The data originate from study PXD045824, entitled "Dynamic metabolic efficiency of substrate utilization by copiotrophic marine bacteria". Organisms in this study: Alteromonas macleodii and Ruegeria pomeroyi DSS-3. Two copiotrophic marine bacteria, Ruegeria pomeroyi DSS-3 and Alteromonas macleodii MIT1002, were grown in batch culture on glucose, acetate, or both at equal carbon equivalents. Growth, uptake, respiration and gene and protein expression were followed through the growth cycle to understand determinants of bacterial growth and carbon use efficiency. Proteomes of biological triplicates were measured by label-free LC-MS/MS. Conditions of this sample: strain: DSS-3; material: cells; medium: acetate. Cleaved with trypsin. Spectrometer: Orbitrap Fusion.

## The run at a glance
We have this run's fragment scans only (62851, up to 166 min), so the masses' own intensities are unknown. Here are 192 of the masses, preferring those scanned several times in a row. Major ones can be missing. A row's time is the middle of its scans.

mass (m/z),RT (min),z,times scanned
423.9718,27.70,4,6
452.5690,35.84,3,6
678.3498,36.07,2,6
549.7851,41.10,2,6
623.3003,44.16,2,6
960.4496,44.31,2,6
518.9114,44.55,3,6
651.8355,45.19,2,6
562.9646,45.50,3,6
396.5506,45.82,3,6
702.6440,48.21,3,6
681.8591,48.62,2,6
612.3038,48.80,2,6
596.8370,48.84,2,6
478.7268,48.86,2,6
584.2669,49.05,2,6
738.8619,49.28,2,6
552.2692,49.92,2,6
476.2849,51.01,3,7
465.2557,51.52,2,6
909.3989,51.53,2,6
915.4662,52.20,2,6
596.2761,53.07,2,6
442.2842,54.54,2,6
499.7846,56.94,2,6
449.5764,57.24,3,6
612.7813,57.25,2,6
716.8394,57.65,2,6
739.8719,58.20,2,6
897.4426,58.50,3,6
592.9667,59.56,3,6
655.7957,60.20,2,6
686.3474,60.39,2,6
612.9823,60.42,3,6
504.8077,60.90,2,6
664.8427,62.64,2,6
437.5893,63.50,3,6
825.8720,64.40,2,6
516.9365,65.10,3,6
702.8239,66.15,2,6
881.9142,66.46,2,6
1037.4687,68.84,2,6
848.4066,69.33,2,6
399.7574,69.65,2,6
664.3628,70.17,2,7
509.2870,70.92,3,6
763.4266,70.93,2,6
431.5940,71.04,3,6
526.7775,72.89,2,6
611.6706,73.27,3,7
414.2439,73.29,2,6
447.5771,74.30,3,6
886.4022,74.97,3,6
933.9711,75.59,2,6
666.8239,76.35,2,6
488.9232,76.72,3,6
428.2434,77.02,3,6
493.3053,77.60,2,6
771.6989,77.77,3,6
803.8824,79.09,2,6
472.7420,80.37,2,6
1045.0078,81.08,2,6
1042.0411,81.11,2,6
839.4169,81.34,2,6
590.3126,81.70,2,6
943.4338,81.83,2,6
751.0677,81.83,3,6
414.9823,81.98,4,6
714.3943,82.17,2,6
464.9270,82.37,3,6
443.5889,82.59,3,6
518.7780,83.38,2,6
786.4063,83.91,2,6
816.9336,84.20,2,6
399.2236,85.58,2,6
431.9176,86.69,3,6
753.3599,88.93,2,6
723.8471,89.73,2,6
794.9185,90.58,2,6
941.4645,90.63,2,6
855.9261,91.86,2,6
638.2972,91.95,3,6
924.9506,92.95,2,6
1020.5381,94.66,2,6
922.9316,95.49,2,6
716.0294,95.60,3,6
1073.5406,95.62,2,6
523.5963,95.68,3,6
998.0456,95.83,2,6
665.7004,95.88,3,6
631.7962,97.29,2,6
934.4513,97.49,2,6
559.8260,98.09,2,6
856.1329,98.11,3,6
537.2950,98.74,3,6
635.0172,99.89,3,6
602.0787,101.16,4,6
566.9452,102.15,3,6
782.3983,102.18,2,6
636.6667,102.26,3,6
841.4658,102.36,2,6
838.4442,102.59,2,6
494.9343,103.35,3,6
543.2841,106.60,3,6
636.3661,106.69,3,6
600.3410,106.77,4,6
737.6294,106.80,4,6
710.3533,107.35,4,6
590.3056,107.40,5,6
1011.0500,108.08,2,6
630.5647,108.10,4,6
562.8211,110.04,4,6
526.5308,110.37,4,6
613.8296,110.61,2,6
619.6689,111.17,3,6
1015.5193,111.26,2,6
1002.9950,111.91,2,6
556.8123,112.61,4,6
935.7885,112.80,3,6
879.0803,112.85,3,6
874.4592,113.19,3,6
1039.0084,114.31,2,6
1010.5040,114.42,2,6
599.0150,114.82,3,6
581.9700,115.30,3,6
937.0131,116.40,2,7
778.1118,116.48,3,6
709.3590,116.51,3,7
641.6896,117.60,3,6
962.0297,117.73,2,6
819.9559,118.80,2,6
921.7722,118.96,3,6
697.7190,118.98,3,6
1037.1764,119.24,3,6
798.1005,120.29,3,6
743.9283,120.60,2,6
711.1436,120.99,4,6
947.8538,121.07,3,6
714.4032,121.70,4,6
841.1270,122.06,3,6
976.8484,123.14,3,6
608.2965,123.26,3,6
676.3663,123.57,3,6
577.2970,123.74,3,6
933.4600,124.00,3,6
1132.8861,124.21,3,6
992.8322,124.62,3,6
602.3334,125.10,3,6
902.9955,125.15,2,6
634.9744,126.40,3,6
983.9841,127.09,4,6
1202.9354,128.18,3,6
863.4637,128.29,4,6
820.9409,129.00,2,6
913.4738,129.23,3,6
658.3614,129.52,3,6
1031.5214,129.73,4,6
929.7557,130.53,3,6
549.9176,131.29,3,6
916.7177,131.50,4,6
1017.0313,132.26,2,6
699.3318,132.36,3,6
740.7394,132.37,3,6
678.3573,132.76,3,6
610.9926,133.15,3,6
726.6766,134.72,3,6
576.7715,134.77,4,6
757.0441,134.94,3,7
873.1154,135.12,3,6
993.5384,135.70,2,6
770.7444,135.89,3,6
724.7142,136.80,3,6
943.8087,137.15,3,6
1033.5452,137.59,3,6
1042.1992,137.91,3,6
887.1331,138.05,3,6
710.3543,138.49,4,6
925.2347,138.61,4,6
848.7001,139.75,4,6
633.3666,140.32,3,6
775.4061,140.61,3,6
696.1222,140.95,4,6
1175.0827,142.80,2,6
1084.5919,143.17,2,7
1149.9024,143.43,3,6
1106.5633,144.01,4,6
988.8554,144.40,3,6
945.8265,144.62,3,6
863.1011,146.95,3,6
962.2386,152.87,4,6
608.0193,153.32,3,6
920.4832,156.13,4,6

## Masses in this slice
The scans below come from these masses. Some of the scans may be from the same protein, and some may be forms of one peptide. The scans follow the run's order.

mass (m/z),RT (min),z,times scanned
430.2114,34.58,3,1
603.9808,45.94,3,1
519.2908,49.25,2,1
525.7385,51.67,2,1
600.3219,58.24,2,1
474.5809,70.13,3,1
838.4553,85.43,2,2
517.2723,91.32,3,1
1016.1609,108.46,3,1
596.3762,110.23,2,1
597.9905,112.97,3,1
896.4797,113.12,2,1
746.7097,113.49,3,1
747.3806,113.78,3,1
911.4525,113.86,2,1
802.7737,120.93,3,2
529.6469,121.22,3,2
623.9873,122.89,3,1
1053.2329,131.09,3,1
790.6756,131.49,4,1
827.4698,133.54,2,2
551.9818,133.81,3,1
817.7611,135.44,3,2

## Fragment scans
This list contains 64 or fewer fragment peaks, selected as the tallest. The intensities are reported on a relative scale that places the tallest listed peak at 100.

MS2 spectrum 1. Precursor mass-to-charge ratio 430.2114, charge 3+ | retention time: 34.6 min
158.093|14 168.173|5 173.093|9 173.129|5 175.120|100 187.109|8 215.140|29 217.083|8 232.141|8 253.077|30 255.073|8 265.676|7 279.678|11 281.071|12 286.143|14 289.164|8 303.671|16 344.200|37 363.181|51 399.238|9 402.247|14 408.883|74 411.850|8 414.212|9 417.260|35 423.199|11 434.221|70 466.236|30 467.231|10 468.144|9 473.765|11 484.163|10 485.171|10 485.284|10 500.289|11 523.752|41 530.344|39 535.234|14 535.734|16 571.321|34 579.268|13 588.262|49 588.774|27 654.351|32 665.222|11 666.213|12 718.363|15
Fragment ions: 175.120 [y1], 232.141 [y2], 363.181 [y3], 434.221 [y4], 286.143 [y5^2], 399.238 [b3], 500.289 [b4], 571.321 [b5], 718.363 [b6], 158.093 [y1-NH3], 408.883 [precursor-CH4SO^3]
Assignment: RLETAM(ox)HAMGR - high, 99%
Source protein: Non-ribosomal peptide synthetase (SPO0847, Q5LV55)

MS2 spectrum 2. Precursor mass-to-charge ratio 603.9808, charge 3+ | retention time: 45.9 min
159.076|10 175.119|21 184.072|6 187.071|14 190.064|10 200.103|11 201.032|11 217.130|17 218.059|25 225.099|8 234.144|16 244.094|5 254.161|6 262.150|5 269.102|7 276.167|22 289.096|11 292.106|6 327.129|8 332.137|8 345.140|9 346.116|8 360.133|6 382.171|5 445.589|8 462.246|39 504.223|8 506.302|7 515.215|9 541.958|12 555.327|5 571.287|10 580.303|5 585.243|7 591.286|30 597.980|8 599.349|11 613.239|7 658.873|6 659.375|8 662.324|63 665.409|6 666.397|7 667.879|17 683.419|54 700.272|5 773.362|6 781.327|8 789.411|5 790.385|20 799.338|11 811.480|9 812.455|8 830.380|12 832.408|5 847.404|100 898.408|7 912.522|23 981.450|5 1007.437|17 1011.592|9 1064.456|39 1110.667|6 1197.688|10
Fragment ions: 234.144 [y2], 683.419 [y6], 811.480 [y7], 912.522 [y8], 1011.592 [y9], 506.302 [y9^2], 1110.667 [y10], 1197.688 [y11], 599.349 [y11^2], 667.879 [y12^2], 541.958 [y15^3], 580.303 [y16^3], 187.071 [b2], 244.094 [b3], 345.140 [b4], 613.239 [b6], 700.272 [b7], 799.338 [b8], 898.408 [b9], 832.408 [b16^2], 665.409 [y6-H2O], 666.397 [y6-NH3], 658.873 [y12-H2O^2], 327.129 [b4-H2O], 781.327 [b8-H2O], 981.450 [b10-H2O], 159.076 [a2], 585.243 [a6], 597.980 [precursor-H2O^3], 659.375 [y12-H2O^2 iso1]
Assignment: ADGTMHSVVTQPRPVSK - high, 99%
Source protein: Non-ribosomal peptide synthetase (SPO0847, Q5LV55)
Probably co-isolated: AAGC(cam)GQAEWTR, 2+, precursor 603.77. Ions: 175.119 [y1], 200.103 [b3], 276.167 [y2], 360.133 [b4], 462.246 [y3], 591.286 [y4], 662.324 [y5], 790.385 [y6], 847.404 [y7], 1007.437 [y8], 1064.456 [y9]

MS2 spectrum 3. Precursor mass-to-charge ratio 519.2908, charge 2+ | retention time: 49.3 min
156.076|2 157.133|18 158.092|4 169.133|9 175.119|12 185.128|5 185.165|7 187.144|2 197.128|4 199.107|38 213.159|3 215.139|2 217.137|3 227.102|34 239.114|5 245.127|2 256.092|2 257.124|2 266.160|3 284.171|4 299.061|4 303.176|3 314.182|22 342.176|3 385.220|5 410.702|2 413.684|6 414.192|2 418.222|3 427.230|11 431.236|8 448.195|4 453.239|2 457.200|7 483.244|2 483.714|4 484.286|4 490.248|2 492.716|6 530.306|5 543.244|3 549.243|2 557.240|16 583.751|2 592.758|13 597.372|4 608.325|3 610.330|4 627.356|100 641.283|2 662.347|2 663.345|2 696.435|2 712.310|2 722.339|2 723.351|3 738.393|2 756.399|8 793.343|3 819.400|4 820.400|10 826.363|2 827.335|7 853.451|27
Fragment ions: 175.119 [y1], 303.176 [y2], 431.236 [y3], 530.306 [y4], 627.356 [y5], 314.182 [y5^2], 756.399 [y6], 853.451 [y7], 427.230 [y7^2], 185.128 [b2], 158.092 [y1-NH3], 610.330 [y5-NH3], 738.393 [y6-H2O], 418.222 [y7-H2O^2], 157.133 [a2], 169.133 [internal PV-CO], 197.128 [internal PV], 199.107 [internal PE-CO], 227.102 [internal PE], 257.124 [internal QQ]
Assignment: ALPEPVQQR - high, 99%
Source protein: Non-ribosomal peptide synthetase (SPO0847, Q5LV55)

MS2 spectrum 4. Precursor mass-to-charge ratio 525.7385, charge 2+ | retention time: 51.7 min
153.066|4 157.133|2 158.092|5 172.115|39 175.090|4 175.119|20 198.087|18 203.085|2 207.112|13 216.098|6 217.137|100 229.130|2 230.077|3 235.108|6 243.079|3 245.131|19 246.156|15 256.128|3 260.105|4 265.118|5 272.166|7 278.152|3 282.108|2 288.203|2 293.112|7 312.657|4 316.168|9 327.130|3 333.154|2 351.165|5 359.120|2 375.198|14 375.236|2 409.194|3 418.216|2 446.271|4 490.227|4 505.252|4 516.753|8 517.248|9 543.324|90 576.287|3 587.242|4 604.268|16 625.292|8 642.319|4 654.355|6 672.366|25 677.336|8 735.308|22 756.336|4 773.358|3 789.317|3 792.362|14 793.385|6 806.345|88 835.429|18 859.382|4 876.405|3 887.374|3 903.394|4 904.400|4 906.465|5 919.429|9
Fragment ions: 175.119 [y1], 246.156 [y2], 375.198 [y3], 490.227 [y4], 604.268 [y5], 735.308 [y6], 806.345 [y7], 919.429 [y8], 245.131 [b2], 316.168 [b3], 158.092 [y1-NH3], 229.130 [y2-NH3], 587.242 [y5-NH3], 789.317 [y7-NH3], 217.137 [a2], 175.090 [internal AM-CO], 203.085 [internal AM], 230.077 [internal ND], 359.120 [internal NDE]
Assignment: MIAMNDEAR - high, 99%
Source protein: Non-ribosomal peptide synthetase (SPO0847, Q5LV55)
Probably co-isolated: GSAYEPASIR, 2+, precursor 525.76. Ions: 216.098 [b3], 288.203 [y2], 375.236 [y3], 446.271 [y4], 543.324 [y5], 672.366 [y6], 835.429 [y7], 876.405 [b9], 906.465 [y8]

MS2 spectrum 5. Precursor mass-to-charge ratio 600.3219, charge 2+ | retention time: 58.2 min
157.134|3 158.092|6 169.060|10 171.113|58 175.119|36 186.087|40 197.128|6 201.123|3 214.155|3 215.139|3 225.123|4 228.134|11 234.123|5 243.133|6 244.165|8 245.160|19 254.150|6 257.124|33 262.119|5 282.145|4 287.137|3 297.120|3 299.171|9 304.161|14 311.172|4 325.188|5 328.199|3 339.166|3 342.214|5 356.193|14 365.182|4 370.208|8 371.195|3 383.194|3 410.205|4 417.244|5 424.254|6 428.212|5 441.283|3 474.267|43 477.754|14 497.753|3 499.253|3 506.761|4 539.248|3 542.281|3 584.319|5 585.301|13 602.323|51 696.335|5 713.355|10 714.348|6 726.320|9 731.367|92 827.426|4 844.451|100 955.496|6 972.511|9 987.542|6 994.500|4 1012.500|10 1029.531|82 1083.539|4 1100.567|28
Fragment ions: 175.119 [y1], 304.161 [y2], 417.244 [y3], 474.267 [y4], 602.323 [y5], 731.367 [y6], 844.451 [y7], 972.511 [y8], 1029.531 [y9], 1100.567 [y10], 171.113 [b2], 228.134 [b3], 356.193 [b4], 158.092 [y1-NH3], 287.137 [y2-NH3], 584.319 [y5-H2O], 585.301 [y5-NH3], 713.355 [y6-H2O], 714.348 [y6-NH3], 827.426 [y7-NH3], 477.754 [y8-H2O^2], 1012.500 [y9-NH3], 506.761 [y9-NH3^2], 1083.539 [y10-NH3], 339.166 [b4-NH3], 328.199 [a4], 186.087 [internal GQ], 215.139 [internal LE-CO], 225.123 [internal LE-H2O], 243.133 [internal LE], 257.124 [internal AGQ], 299.171 [internal GQL], 370.208 [internal AGQL], 428.212 [internal GQLE], 499.253 [internal QLEQ]
Assignment: VAGQLEQGLER - high, 99%
Source protein: Non-ribosomal peptide synthetase (SPO0847, Q5LV55)

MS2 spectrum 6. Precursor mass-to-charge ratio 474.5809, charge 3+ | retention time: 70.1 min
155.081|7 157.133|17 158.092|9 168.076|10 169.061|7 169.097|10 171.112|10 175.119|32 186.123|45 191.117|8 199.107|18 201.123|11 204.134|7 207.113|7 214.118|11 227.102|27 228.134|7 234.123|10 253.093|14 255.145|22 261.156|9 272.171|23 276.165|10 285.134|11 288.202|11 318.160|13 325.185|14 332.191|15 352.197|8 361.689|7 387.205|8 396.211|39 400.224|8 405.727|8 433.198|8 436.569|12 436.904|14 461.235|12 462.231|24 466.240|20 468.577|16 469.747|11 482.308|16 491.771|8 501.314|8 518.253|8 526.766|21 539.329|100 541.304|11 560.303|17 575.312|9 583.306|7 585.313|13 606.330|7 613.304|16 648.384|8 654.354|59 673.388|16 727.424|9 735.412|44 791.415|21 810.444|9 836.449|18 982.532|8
Fragment ions: 175.119 [y1], 272.171 [y2], 482.308 [y4], 539.329 [y5], 654.354 [y6], 791.415 [y7], 396.211 [y7^2], 469.747 [y8^2], 526.766 [y9^2], 583.306 [y10^2], 255.145 [y2-NH3], 387.205 [y7-H2O^2], 461.235 [y8-NH3^2], 518.253 [y9-NH3^2], 168.076 [b2-H2O], 169.061 [b2-NH3], 352.197 [b4-H2O], 466.240 [b5-H2O], 613.304 [b6-H2O], 433.198 [b8-H2O^2], 158.092 [a2], 468.577 [precursor-H2O^3], 155.081 [internal GP], 228.134 [internal IN], 253.093 [internal HD], 285.134 [internal FH]
Assignment: QGAINFHDGPLPR - high, 99%
Source protein: Non-ribosomal peptide synthetase (SPO0847, Q5LV55)

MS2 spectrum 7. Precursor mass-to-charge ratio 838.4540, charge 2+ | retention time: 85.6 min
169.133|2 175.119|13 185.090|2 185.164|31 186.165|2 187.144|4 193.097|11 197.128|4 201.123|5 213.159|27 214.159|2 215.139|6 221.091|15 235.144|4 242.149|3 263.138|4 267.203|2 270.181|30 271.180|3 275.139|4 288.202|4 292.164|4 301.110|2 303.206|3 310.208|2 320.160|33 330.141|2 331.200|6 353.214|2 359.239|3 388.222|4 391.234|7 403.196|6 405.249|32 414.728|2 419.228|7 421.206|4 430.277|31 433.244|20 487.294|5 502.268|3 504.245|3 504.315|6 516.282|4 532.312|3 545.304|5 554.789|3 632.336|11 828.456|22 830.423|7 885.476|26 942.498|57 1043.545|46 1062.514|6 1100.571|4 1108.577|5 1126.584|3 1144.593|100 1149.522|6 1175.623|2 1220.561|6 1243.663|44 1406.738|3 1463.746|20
Fragment ions: 175.119 [y1], 288.202 [y2], 359.239 [y3], 430.277 [y4], 545.304 [y5], 632.336 [y6], 828.456 [y8], 414.728 [y8^2], 885.476 [y9], 942.498 [y10], 1043.545 [y11], 1144.593 [y12], 1243.663 [y13], 1463.746 [y15], 213.159 [b2], 270.181 [b3], 433.244 [b4], 532.312 [b5], 1126.584 [y12-H2O], 185.164 [a2], 405.249 [a4], 504.315 [a5], 169.133 [internal PV-CO], 193.097 [internal GY-CO], 197.128 [internal PV], 201.123 [internal VT], 221.091 [internal GY], 235.144 [internal YV-CO], 263.138 [internal YV], 320.160 [internal VGY], 419.228 [internal VGYV], 421.206 [internal GYVT]
Assignment: LVGYVTTGGPVSDAALR - high, 99%
Source protein: Non-ribosomal peptide synthetase (SPO0847, Q5LV55)

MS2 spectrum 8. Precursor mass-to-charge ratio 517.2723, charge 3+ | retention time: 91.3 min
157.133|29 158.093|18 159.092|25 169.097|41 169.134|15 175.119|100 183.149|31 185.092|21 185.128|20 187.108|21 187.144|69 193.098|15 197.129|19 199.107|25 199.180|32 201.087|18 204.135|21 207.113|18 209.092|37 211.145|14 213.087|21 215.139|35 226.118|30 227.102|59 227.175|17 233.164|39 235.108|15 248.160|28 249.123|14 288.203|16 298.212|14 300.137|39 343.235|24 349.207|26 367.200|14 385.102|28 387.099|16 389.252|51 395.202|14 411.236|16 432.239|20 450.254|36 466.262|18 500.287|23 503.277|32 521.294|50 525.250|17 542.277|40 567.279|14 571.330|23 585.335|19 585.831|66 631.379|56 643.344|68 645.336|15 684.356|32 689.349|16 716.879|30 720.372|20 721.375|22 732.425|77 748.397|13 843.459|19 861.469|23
Fragment ions: 175.119 [y1], 288.203 [y2], 389.252 [y3], 631.379 [y5], 732.425 [y6], 861.469 [y7], 411.236 [b4], 542.277 [b5], 689.349 [b6], 158.093 [y1-NH3], 500.287 [y4-H2O], 843.459 [y7-H2O], 645.336 [y11-H2O^2], 226.118 [b2-NH3], 525.250 [b5-NH3], 300.137 [internal PAM]
Assignment: NKPAMFETIETLR - high, 99%
Source protein: Non-ribosomal peptide synthetase (SPO0847, Q5LV55)

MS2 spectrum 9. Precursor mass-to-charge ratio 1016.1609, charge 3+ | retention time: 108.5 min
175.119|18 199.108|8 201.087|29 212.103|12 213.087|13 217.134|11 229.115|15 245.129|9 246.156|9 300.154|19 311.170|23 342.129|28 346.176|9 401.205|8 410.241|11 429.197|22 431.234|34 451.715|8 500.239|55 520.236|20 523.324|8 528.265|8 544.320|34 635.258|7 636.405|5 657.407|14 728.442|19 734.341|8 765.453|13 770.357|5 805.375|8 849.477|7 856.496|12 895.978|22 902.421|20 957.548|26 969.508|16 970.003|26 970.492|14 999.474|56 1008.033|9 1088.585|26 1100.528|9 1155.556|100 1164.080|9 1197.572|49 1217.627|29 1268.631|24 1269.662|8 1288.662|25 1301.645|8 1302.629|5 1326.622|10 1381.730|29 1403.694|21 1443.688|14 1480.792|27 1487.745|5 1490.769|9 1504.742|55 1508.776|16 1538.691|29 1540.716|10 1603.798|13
Fragment ions: 175.119 [y1], 520.236 [y4], 635.258 [y5], 734.341 [y6], 805.375 [y7], 902.421 [y8], 451.715 [y8^2], 999.474 [y9], 500.239 [y9^2], 1100.528 [y10], 1197.572 [y11], 1326.622 [y12], 1538.691 [y14], 245.129 [b2], 346.176 [b3], 1508.776 [b16], 1490.769 [b16-H2O], 217.134 [a2], 1480.792 [a16], 342.129 [internal PDE]
Assignment: FPTLGGLAAHLSQGSAPDEPTPPAVDSEER - fairly high, 90%
Source protein: Non-ribosomal peptide synthetase (SPO0847, Q5LV55)
Probably co-isolated: AEVEVTDAEMTQAILGQAR, 2+, precursor 1016.50. Ions: 201.087 [b2], 246.156 [y2], 300.154 [b3], 429.197 [b4], 431.234 [y4], 528.265 [b5], 544.320 [y5], 657.407 [y6], 728.442 [y7], 856.496 [y8], 957.548 [y9], 1088.585 [y10], 1217.627 [y11], 1288.662 [y12], 1403.694 [y13], 1504.742 [y14]

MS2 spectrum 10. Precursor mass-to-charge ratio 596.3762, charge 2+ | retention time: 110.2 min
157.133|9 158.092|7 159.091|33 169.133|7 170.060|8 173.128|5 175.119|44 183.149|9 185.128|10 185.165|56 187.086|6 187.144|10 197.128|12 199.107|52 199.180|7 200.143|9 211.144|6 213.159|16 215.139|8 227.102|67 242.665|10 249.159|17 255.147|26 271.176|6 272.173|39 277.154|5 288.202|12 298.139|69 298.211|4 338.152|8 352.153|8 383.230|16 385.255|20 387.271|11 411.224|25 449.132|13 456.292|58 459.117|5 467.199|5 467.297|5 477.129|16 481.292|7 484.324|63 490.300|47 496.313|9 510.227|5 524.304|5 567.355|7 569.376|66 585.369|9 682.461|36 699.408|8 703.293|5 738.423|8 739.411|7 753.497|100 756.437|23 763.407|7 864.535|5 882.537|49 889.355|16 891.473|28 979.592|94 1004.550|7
Fragment ions: 175.119 [y1], 272.173 [y2], 385.255 [y3], 456.292 [y4], 569.376 [y5], 682.461 [y6], 753.497 [y7], 882.537 [y8], 979.592 [y9], 490.300 [y9^2], 213.159 [b2], 158.092 [y1-NH3], 255.147 [y2-NH3], 864.535 [y8-H2O], 481.292 [y9-H2O^2], 185.165 [a2], 157.133 [internal AL-CO], 183.149 [internal IP-CO], 185.128 [internal AL], 199.107 [internal PE-CO], 211.144 [internal IP], 227.102 [internal PE], 298.139 [internal PEA], 298.211 [internal ALL], 411.224 [internal IPEA], 524.304 [internal PEALL]
Assignment: VIPEALLALPR - high, 99%
Source protein: Non-ribosomal peptide synthetase (SPO0847, Q5LV55)

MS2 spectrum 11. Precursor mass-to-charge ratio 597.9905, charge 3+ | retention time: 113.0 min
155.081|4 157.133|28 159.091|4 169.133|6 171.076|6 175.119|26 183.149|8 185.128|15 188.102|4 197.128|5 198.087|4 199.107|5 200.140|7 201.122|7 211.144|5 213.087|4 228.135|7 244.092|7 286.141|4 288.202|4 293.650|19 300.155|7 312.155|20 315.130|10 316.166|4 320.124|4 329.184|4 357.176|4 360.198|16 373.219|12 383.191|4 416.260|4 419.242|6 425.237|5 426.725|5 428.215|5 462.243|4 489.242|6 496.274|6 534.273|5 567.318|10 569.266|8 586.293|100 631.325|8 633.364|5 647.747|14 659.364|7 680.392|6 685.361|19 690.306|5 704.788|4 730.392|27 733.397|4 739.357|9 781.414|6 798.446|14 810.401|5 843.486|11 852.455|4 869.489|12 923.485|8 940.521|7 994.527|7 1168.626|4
Fragment ions: 175.119 [y1], 360.198 [y3], 489.242 [y4], 586.293 [y5], 293.650 [y5^2], 685.361 [y6], 798.446 [y7], 869.489 [y8], 940.521 [y9], 1168.626 [y11], 185.128 [b2], 300.155 [b3], 357.176 [b4], 428.215 [b5], 739.357 [b8], 852.455 [b9], 923.485 [b10], 994.527 [b11], 569.266 [y5-NH3], 781.414 [y7-NH3], 157.133 [a2], 329.184 [a4], 169.133 [internal PV-CO], 197.128 [internal PV], 244.092 [internal DGA], 286.141 [internal LDG], 312.155 [internal PVD], 315.130 [internal EGQ], 383.191 [internal APVD], 425.237 [internal PVDL], 496.274 [internal PVDLA]
Assignment: ALDGAPVDLAALVPEGQR - high, 99%
Source protein: Non-ribosomal peptide synthetase (SPO0847, Q5LV55)

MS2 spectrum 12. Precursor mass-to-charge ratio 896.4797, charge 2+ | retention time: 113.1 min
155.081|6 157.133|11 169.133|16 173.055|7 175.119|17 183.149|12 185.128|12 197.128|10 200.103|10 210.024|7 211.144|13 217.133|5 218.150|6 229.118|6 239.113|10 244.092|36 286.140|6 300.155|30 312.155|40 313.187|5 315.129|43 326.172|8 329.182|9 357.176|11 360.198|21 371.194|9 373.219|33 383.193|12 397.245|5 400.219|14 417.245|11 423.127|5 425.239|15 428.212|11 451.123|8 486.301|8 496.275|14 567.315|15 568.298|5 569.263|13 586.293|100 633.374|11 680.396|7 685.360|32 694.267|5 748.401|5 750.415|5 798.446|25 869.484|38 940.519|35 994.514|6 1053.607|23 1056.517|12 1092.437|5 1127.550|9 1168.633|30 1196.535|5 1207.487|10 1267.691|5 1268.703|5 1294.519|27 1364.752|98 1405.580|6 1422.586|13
Same neutral mass as scan 11, at another charge and at about the same time. Shared peaks include that scan's y1, y3, y5, y6, y7, y8, y9 and y11.
Fragment ions: 175.119 [y1], 360.198 [y3], 586.293 [y5], 685.360 [y6], 798.446 [y7], 869.484 [y8], 940.519 [y9], 1053.607 [y10], 1168.633 [y11], 1267.691 [y12], 1364.752 [y13], 185.128 [b2], 300.155 [b3], 357.176 [b4], 428.212 [b5], 994.514 [b11], 569.263 [y5-NH3], 157.133 [a2], 329.182 [a4], 400.219 [a5], 169.133 [internal PV-CO], 173.055 [internal DG], 197.128 [internal PV], 229.118 [internal LD], 244.092 [internal DGA], 286.140 [internal LDG], 312.155 [internal PVD], 315.129 [internal EGQ], 326.172 [internal VPE], 371.194 [internal DLAA], 383.193 [internal APVD], 425.239 [internal PVDL], 496.275 [internal PVDLA], 567.315 [internal PVDLAA], 1268.703 [y12 iso1]
Assignment: ALDGAPVDLAALVPEGQR - high, 99%
Source protein: Non-ribosomal peptide synthetase (SPO0847, Q5LV55)

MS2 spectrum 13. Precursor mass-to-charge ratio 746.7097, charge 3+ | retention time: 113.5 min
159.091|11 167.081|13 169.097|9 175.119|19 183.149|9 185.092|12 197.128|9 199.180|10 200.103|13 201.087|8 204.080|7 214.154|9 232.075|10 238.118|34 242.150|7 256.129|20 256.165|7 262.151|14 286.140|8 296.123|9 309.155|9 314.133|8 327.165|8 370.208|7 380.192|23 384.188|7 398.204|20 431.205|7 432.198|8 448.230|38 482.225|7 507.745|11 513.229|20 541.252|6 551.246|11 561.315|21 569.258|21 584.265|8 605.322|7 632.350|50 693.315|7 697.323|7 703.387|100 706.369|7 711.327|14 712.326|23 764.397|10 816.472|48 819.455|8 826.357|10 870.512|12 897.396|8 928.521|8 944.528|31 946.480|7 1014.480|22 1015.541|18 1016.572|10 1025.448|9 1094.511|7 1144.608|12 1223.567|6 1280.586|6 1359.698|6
Fragment ions: 175.119 [y1], 262.151 [y2], 448.230 [y3], 561.315 [y4], 632.350 [y5], 703.387 [y6], 816.472 [y7], 944.528 [y8], 1144.608 [y10], 1359.698 [y13], 764.397 [y15^2], 327.165 [b4], 398.204 [b5], 711.327 [b8], 1094.511 [b13], 431.205 [y3-NH3], 309.155 [b4-H2O], 380.192 [b5-H2O], 693.315 [b8-H2O], 370.208 [a5], 167.081 [internal PS-H2O], 169.097 [internal AP], 185.092 [internal PS], 200.103 [internal AQ], 201.087 [internal AE], 214.154 [internal QI-CO], 238.118 [internal APS-H2O], 242.150 [internal QI], 256.129 [internal APS], 256.165 [internal IAA], 296.123 [internal PSE-H2O], 314.133 [internal PSE], 384.188 [internal PASGA], 482.225 [internal PSEPA], 513.229 [internal PASGAE], 569.258 [internal PSAPSE], 159.091 [immonium W]
Assignment: AAPSAPSEPASGAEAQIAAIWSR - high, 99%
Source protein: Non-ribosomal peptide synthetase (SPO0847, Q5LV55)
Probably co-isolated: GIDVDIPRDQLVVITGLSGSGK, 3+, precursor 747.08. Ions: 286.140 [b3], 605.322 [y7], 706.369 [y8], 819.455 [y9]

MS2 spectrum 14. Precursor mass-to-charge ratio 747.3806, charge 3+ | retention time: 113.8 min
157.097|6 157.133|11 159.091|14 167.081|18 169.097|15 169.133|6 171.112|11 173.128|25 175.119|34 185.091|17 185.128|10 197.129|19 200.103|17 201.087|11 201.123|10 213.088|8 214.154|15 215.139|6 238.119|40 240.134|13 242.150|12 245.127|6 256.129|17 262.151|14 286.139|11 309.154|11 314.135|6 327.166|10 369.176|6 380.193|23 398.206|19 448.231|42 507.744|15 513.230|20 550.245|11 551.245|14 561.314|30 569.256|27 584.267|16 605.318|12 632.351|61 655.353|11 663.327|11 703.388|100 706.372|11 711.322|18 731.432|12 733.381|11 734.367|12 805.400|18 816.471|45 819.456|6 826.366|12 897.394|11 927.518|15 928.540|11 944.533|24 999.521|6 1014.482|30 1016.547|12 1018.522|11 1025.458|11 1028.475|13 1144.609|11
Fragment ions: 175.119 [y1], 262.151 [y2], 448.231 [y3], 561.314 [y4], 632.351 [y5], 703.388 [y6], 816.471 [y7], 944.533 [y8], 245.127 [y2-NH3], 242.150 [a3], 200.103 [internal GAA], 238.119 [internal APS-H2O], 256.129 [internal APS], 286.139 [internal PST], 314.135 [internal PSE], 569.256 [internal PSEPAS], 159.091 [immonium W]
Assignment: TAPSTPSEPASGAAAQIAAIWSR - fairly high, 90%
Source protein: a variant or close relative of Non-ribosomal peptide synthetase (SPO0847, Q5LV55)

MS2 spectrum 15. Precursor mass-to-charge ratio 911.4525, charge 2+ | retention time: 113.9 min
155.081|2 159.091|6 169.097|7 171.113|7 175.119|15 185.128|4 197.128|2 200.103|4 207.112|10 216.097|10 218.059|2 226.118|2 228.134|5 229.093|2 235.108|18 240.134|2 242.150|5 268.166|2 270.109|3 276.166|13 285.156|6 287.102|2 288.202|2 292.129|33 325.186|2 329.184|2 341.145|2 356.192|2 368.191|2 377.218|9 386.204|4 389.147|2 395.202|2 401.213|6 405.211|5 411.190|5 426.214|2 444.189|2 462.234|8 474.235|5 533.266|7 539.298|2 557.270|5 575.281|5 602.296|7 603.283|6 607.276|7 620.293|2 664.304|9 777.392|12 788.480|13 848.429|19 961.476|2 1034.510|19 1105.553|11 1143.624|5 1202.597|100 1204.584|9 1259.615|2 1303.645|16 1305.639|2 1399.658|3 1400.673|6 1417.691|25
Fragment ions: 175.119 [y1], 276.166 [y2], 462.234 [y4], 533.266 [y5], 664.304 [y6], 777.392 [y7], 848.429 [y8], 1034.510 [y9], 1105.553 [y10], 1202.597 [y11], 1303.645 [y12], 235.108 [b2], 292.129 [b3], 405.211 [b4], 1417.691 [b14], 602.296 [b6-H2O], 1400.673 [b14-NH3], 207.112 [a2], 377.218 [a4], 169.097 [internal PA], 171.113 [internal GL], 185.128 [internal AL], 216.097 [internal NT], 228.134 [internal LN], 242.150 [internal AGL], 285.156 [internal GLN], 329.184 [internal LNT], 356.192 [internal AGLN], 386.204 [internal GLNT], 389.147 [internal MAGE], 426.214 [internal PAWA], 539.298 [internal PAWAL], 159.091 [immonium W]
Assignment: YAGLNTPAWALMAGETR - high, 99%
Source protein: Non-ribosomal peptide synthetase (SPO0847, Q5LV55)

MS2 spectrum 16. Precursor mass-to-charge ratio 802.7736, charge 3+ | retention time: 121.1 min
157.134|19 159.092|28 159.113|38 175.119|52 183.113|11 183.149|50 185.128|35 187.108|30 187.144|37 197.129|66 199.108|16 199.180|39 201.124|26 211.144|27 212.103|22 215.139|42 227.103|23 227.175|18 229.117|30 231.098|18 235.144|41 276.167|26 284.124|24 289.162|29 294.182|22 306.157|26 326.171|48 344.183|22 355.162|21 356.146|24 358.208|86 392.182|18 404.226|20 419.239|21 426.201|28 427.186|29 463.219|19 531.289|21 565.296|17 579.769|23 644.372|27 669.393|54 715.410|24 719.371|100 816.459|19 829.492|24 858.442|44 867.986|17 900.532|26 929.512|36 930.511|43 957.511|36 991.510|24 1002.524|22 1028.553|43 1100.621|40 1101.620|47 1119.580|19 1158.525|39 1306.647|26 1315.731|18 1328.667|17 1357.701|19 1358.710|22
Fragment ions: 358.208 [y3], 669.393 [y6], 816.459 [y7], 1002.524 [y9], 1315.731 [y12], 215.139 [b2], 344.183 [b3], 197.129 [b2-H2O], 326.171 [b3-H2O], 187.144 [a2], 306.157 [internal PAH], 419.239 [internal PAHI]
Assignment: LTEVMVPAHIVTLDAFPLTPNK - fairly high, 90%
Source protein: Non-ribosomal peptide synthetase (SPO0847, Q5LV55)

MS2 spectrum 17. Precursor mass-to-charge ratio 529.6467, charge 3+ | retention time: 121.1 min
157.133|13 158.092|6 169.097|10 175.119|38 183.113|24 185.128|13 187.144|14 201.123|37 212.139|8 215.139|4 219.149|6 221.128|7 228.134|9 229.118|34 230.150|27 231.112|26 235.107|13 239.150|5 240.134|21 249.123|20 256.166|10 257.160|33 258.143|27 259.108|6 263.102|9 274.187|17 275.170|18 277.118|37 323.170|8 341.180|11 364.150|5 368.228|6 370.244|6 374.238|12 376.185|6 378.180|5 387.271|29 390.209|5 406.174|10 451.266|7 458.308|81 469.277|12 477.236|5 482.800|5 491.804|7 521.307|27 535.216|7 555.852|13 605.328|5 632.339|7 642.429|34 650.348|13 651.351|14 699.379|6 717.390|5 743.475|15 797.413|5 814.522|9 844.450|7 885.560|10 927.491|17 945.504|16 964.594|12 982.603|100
Fragment ions: 175.119 [y1], 274.187 [y2], 387.271 [y3], 458.308 [y4], 642.429 [y6], 743.475 [y7], 982.603 [y10], 491.804 [y10^2], 555.852 [y11^2], 229.118 [b2], 376.185 [b3], 477.236 [b4], 605.328 [b5], 844.450 [b8], 945.504 [b9], 158.092 [y1-NH3], 257.160 [y2-NH3], 370.244 [y3-NH3], 964.594 [y10-H2O], 482.800 [y10-H2O^2], 927.491 [b9-H2O], 201.123 [a2], 157.133 [internal LA-CO], 169.097 [internal PA], 185.128 [internal LA], 187.144 [internal TL-CO], 212.139 [internal TK-H2O], 215.139 [internal TL], 221.128 [internal FT-CO], 230.150 [internal TK], 231.112 [internal FT-H2O], 235.107 [internal DF-CO], 240.134 [internal PAA], 249.123 [internal FT], 256.166 [internal LAA], 263.102 [internal DF], 341.180 [internal PAAT], 364.150 [internal DFT], 368.228 [internal KPAA]
Assignment: LDFTKPAATLAALVR - high, 99%
Source protein: Non-ribosomal peptide synthetase (SPO0847, Q5LV55)

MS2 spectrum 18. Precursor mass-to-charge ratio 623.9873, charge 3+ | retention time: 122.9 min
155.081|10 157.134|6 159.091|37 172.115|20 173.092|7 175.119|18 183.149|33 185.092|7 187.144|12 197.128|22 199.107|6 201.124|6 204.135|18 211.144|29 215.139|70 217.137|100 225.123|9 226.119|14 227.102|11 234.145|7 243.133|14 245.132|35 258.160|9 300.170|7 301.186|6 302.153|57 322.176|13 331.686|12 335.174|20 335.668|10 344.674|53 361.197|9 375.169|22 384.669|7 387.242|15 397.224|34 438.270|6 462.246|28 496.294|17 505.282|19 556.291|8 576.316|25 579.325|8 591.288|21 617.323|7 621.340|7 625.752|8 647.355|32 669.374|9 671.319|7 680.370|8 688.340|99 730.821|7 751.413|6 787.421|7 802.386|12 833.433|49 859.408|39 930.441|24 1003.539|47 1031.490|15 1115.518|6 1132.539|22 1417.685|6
Fragment ions: 175.119 [y1], 361.197 [y2], 462.246 [y3], 591.288 [y4], 688.340 [y5], 344.674 [y5^2], 802.386 [y6], 859.408 [y7], 930.441 [y8], 1031.490 [y9], 1132.539 [y10], 1417.685 [y12], 243.133 [b2], 671.319 [y5-NH3], 335.668 [y5-H2O^2], 1115.518 [y10-NH3], 225.123 [b2-H2O], 322.176 [b3-H2O], 621.340 [b5-H2O], 215.139 [a2], 397.224 [internal PLW], 496.294 [internal PLWV], 159.091 [immonium W]
Assignment: ELPLWVTTAGNPETWR - high, 99%
Source protein: Non-ribosomal peptide synthetase (SPO0847, Q5LV55)
Probably co-isolated: MLGLWAAGLMGK, 2+, precursor 624.34. Ions: 204.135 [y2], 245.132 [b2], 302.153 [b3], 335.174 [y3], 505.282 [y5], 576.316 [y6], 647.355 [y7], 833.433 [y8], 1003.539 [y10]

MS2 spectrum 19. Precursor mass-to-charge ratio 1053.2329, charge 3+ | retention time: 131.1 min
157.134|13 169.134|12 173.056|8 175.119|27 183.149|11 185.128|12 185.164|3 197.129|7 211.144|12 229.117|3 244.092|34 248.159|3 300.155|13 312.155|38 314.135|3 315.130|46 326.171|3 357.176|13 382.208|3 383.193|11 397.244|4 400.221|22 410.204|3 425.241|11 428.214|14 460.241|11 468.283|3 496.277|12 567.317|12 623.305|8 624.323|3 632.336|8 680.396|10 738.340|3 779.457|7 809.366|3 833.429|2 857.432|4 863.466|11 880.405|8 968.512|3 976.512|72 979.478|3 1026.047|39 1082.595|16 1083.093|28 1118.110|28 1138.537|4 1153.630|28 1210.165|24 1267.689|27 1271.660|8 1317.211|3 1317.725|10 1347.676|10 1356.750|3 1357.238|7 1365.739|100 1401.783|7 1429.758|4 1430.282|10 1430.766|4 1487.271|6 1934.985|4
Against scan 11, this peptide measures about 1365.73 Da heavier. The peaks in common include scan 11's b2, b3, b4, b5 and y1. Shifted by that mass, divided by the ion's charge: that scan's y5^2 to 976.512 (y19^2 here).
Fragment ions: 175.119 [y1], 632.336 [y6], 1271.660 [y13], 863.466 [y17^2], 976.512 [y19^2], 1026.047 [y20^2], 1082.595 [y21^2], 1118.110 [y22^2], 1153.630 [y23^2], 1210.165 [y24^2], 1267.689 [y25^2], 1317.211 [y26^2], 1365.739 [y27^2], 1429.758 [y29^2], 1487.271 [y30^2], 185.128 [b2], 300.155 [b3], 357.176 [b4], 428.214 [b5], 1934.985 [y19-NH3], 1356.750 [y27-H2O^2], 1357.238 [y27-NH3^2], 410.204 [b5-H2O], 157.134 [a2], 400.221 [a5], 169.134 [internal PV-CO], 173.056 [internal DG], 183.149 [internal LP-CO], 197.129 [internal PV], 211.144 [internal LP], 229.117 [internal LD], 244.092 [internal DGA], 312.155 [internal PVD], 315.130 [internal EGQ], 326.171 [internal VPE], 383.193 [internal APVD], 425.241 [internal PVDL], 496.277 [internal PVDLA], 567.317 [internal PVDLAA], 1083.093 [y21^2 iso1]
Assignment: ALDGAPVDLAALVPEGQRLPALSAAESAALDR - high, 99%
Source protein: Non-ribosomal peptide synthetase (SPO0847, Q5LV55)

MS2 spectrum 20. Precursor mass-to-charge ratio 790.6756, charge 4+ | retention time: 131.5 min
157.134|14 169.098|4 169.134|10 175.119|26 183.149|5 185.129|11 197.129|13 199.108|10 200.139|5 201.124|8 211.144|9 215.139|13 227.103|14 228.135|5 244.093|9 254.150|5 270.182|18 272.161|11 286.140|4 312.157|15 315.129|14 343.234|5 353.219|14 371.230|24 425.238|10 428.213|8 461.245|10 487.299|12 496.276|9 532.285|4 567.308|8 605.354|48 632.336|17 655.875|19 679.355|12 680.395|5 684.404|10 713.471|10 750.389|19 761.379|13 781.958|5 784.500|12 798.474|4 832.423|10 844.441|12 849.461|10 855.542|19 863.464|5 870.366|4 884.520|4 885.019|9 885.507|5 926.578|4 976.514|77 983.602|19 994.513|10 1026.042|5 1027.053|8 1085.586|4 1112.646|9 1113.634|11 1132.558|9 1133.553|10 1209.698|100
Fragment ions: 175.119 [y1], 632.336 [y6], 761.379 [y7], 832.423 [y8], 863.464 [y17^2], 976.514 [y19^2], 1026.042 [y20^2], 185.129 [b2], 428.213 [b5], 994.513 [b11], 157.134 [a2], 272.161 [a3], 244.093 [internal DGA], 286.140 [internal LDG], 312.157 [internal PVD], 315.129 [internal EGQ], 425.238 [internal PVDL], 496.276 [internal PVDLA]
Assignment: ALDGAPVDLAALVPEGQRLPALSAAESAALDR picked at isotope +2 - fairly high, 90%
Source protein: Non-ribosomal peptide synthetase (SPO0847, Q5LV55)

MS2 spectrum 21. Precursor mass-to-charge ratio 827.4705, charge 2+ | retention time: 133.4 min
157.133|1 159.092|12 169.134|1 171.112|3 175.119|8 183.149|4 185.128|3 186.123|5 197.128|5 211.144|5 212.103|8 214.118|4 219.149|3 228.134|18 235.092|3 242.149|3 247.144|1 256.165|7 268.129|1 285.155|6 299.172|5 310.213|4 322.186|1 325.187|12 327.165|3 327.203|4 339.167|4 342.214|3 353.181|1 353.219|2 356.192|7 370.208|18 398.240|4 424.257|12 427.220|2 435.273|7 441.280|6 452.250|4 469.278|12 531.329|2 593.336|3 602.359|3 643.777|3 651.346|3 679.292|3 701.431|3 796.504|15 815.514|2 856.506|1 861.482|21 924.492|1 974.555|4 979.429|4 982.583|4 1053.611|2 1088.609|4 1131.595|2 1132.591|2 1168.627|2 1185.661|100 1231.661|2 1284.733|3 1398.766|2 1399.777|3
Fragment ions: 175.119 [y1], 322.186 [y2], 435.273 [y3], 651.346 [y5], 861.482 [y7], 1088.609 [y9], 1185.661 [y10], 593.336 [y10^2], 1284.733 [y11], 1398.766 [y12], 256.165 [b3], 370.208 [b4], 469.278 [b5], 1168.627 [y10-NH3], 353.181 [b4-NH3], 452.250 [b5-NH3], 342.214 [a4], 441.280 [a5], 157.133 [internal AL-CO], 169.134 [internal VP-CO], 183.149 [internal LP-CO], 185.128 [internal AL], 186.123 [internal NV-CO], 197.128 [internal VP], 211.144 [internal LP], 212.103 [internal PN], 214.118 [internal NV], 228.134 [internal LN], 299.172 [internal ALN], 325.187 [internal PNL], 327.203 [internal LNV], 398.240 [internal ALNV], 424.257 [internal LNVP], 427.220 [internal PITD], 1399.777 [y12 iso1]
Assignment: AALNVPNLPITDIFR - high, 99%
Source protein: Non-ribosomal peptide synthetase (SPO0847, Q5LV55)

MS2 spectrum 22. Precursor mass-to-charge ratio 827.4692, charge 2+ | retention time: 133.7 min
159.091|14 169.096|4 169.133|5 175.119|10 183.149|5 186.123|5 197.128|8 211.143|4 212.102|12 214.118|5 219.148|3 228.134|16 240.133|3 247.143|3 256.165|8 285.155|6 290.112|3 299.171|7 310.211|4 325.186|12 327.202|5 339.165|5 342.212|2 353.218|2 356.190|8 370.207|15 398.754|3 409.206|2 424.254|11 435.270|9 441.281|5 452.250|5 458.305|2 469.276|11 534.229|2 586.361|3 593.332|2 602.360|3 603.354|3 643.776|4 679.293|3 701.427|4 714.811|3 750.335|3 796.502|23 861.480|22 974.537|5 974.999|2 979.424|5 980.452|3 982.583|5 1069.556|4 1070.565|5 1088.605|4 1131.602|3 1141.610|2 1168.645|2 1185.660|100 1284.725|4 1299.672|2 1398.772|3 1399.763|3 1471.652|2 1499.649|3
The same precursor as scan 21 and at about the same time. Recurring here: that scan's y1, y3, y7, y9, y10, y10^2, y11 and y12.
Fragment ions: 175.119 [y1], 435.270 [y3], 861.480 [y7], 1088.605 [y9], 1185.660 [y10], 593.332 [y10^2], 1284.725 [y11], 1398.772 [y12], 256.165 [b3], 370.207 [b4], 469.276 [b5], 452.250 [b5-NH3], 342.212 [a4], 441.281 [a5], 169.133 [internal VP-CO], 183.149 [internal LP-CO], 186.123 [internal NV-CO], 197.128 [internal VP], 211.143 [internal LP], 212.102 [internal PN], 214.118 [internal NV], 228.134 [internal LN], 299.171 [internal ALN], 325.186 [internal PNL], 327.202 [internal LNV], 424.254 [internal LNVP]
Assignment: AALNVPNLPITDIFR - high, 99%
Source protein: Non-ribosomal peptide synthetase (SPO0847, Q5LV55)

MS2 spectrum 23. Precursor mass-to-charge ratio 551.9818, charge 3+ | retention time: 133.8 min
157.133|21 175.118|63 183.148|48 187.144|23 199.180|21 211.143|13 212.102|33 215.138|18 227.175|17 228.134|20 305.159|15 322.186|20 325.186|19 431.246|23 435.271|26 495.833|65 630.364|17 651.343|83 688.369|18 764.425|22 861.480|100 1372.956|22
The same neutral mass as scan 22, in a different charge state and at about the same time. Shared peaks include that scan's y1, y3 and y7.
Fragment ions: 175.118 [y1], 322.186 [y2], 435.271 [y3], 651.343 [y5], 764.425 [y6], 861.480 [y7], 431.246 [y7^2], 305.159 [y2-NH3], 183.148 [internal LP-CO], 187.144 [internal IT-CO], 211.143 [internal LP], 212.102 [internal PN], 215.138 [internal IT], 228.134 [internal LN], 325.186 [internal PNL]
Assignment: AALNVPNLPITDIFR - fairly high, 90%
Source protein: Non-ribosomal peptide synthetase (SPO0847, Q5LV55)

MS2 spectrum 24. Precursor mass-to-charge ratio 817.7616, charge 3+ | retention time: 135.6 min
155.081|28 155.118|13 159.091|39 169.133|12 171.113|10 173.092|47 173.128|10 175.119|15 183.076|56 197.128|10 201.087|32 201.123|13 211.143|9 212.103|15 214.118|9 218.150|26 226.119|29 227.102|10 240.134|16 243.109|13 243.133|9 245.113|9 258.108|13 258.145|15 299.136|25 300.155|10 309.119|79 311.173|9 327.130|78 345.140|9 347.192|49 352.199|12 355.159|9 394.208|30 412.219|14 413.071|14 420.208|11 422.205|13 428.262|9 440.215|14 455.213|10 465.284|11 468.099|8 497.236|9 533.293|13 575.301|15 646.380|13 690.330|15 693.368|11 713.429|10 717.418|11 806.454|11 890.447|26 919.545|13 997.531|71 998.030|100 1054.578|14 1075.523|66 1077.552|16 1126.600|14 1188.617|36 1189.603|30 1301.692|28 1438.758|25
Fragment ions: 347.192 [y3], 575.301 [y5], 690.330 [y6], 890.447 [y8], 1075.523 [y10], 1188.617 [y11], 1301.692 [y12], 1438.758 [y13], 997.531 [y19^2], 201.087 [b2], 258.108 [b3], 345.140 [b4], 258.145 [y2-H2O], 183.076 [b2-H2O], 327.130 [b4-H2O], 440.215 [b5-H2O], 497.236 [b6-H2O], 173.092 [a2], 171.113 [internal IG], 173.128 [internal SI-CO], 201.123 [internal SI], 214.118 [internal NV], 243.109 [internal GAN], 300.155 [internal EVA], 352.199 [internal LTH], 465.284 [internal LTHL], 998.030 [y19^2 iso1]
Assignment: EAGSIGANVLTHLLGQSIDEVAEK - high, 99%
Source protein: Non-ribosomal peptide synthetase (SPO0847, Q5LV55)

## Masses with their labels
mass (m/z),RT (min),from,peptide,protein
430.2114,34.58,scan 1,RLETAM(ox)HAMGR,Non-ribosomal peptide synthetase (Q5LV55)
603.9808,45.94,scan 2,ADGTMHSVVTQPRPVSK,Non-ribosomal peptide synthetase (Q5LV55)
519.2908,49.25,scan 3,ALPEPVQQR,Non-ribosomal peptide synthetase (Q5LV55)
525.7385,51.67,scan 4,MIAMNDEAR,Non-ribosomal peptide synthetase (Q5LV55)
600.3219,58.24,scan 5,VAGQLEQGLER,Non-ribosomal peptide synthetase (Q5LV55)
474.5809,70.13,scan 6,QGAINFHDGPLPR,Non-ribosomal peptide synthetase (Q5LV55)
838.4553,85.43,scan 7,LVGYVTTGGPVSDAALR,Non-ribosomal peptide synthetase (Q5LV55)
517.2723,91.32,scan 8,NKPAMFETIETLR,Non-ribosomal peptide synthetase (Q5LV55)
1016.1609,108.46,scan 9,FPTLGGLAAHLSQGSAPDEPTPPAVDSEER,Non-ribosomal peptide synthetase (Q5LV55)
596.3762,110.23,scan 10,VIPEALLALPR,Non-ribosomal peptide synthetase (Q5LV55)
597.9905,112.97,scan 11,ALDGAPVDLAALVPEGQR,Non-ribosomal peptide synthetase (Q5LV55)
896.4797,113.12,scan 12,ALDGAPVDLAALVPEGQR,Non-ribosomal peptide synthetase (Q5LV55)
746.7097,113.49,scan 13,AAPSAPSEPASGAEAQIAAIWSR,Non-ribosomal peptide synthetase (Q5LV55)
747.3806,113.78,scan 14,TAPSTPSEPASGAAAQIAAIWSR,a variant or close relative of Non-ribosomal peptide synthetase (Q5LV55)
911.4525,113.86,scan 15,YAGLNTPAWALMAGETR,Non-ribosomal peptide synthetase (Q5LV55)
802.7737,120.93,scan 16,LTEVMVPAHIVTLDAFPLTPNK,Non-ribosomal peptide synthetase (Q5LV55)
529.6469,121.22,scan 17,LDFTKPAATLAALVR,Non-ribosomal peptide synthetase (Q5LV55)
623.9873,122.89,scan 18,ELPLWVTTAGNPETWR,Non-ribosomal peptide synthetase (Q5LV55)
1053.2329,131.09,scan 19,ALDGAPVDLAALVPEGQRLPALSAAESAALDR,Non-ribosomal peptide synthetase (Q5LV55)
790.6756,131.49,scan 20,ALDGAPVDLAALVPEGQRLPALSAAESAALDR picked at isotope +2,Non-ribosomal peptide synthetase (Q5LV55)
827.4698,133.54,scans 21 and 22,AALNVPNLPITDIFR,Non-ribosomal peptide synthetase (Q5LV55)
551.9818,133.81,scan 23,AALNVPNLPITDIFR,Non-ribosomal peptide synthetase (Q5LV55)
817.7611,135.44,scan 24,EAGSIGANVLTHLLGQSIDEVAEK,Non-ribosomal peptide synthetase (Q5LV55)

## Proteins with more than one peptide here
- Scans 1, 2, 3, 4, 5, 6, 7, 8, 9, 10, 11, 12, 13, 14, 15, 16, 17, 18, 19, 20, 21, 22, 23 and 24: 20 peptides of Non-ribosomal peptide synthetase (SPO0847, Q5LV55) or of its close relatives.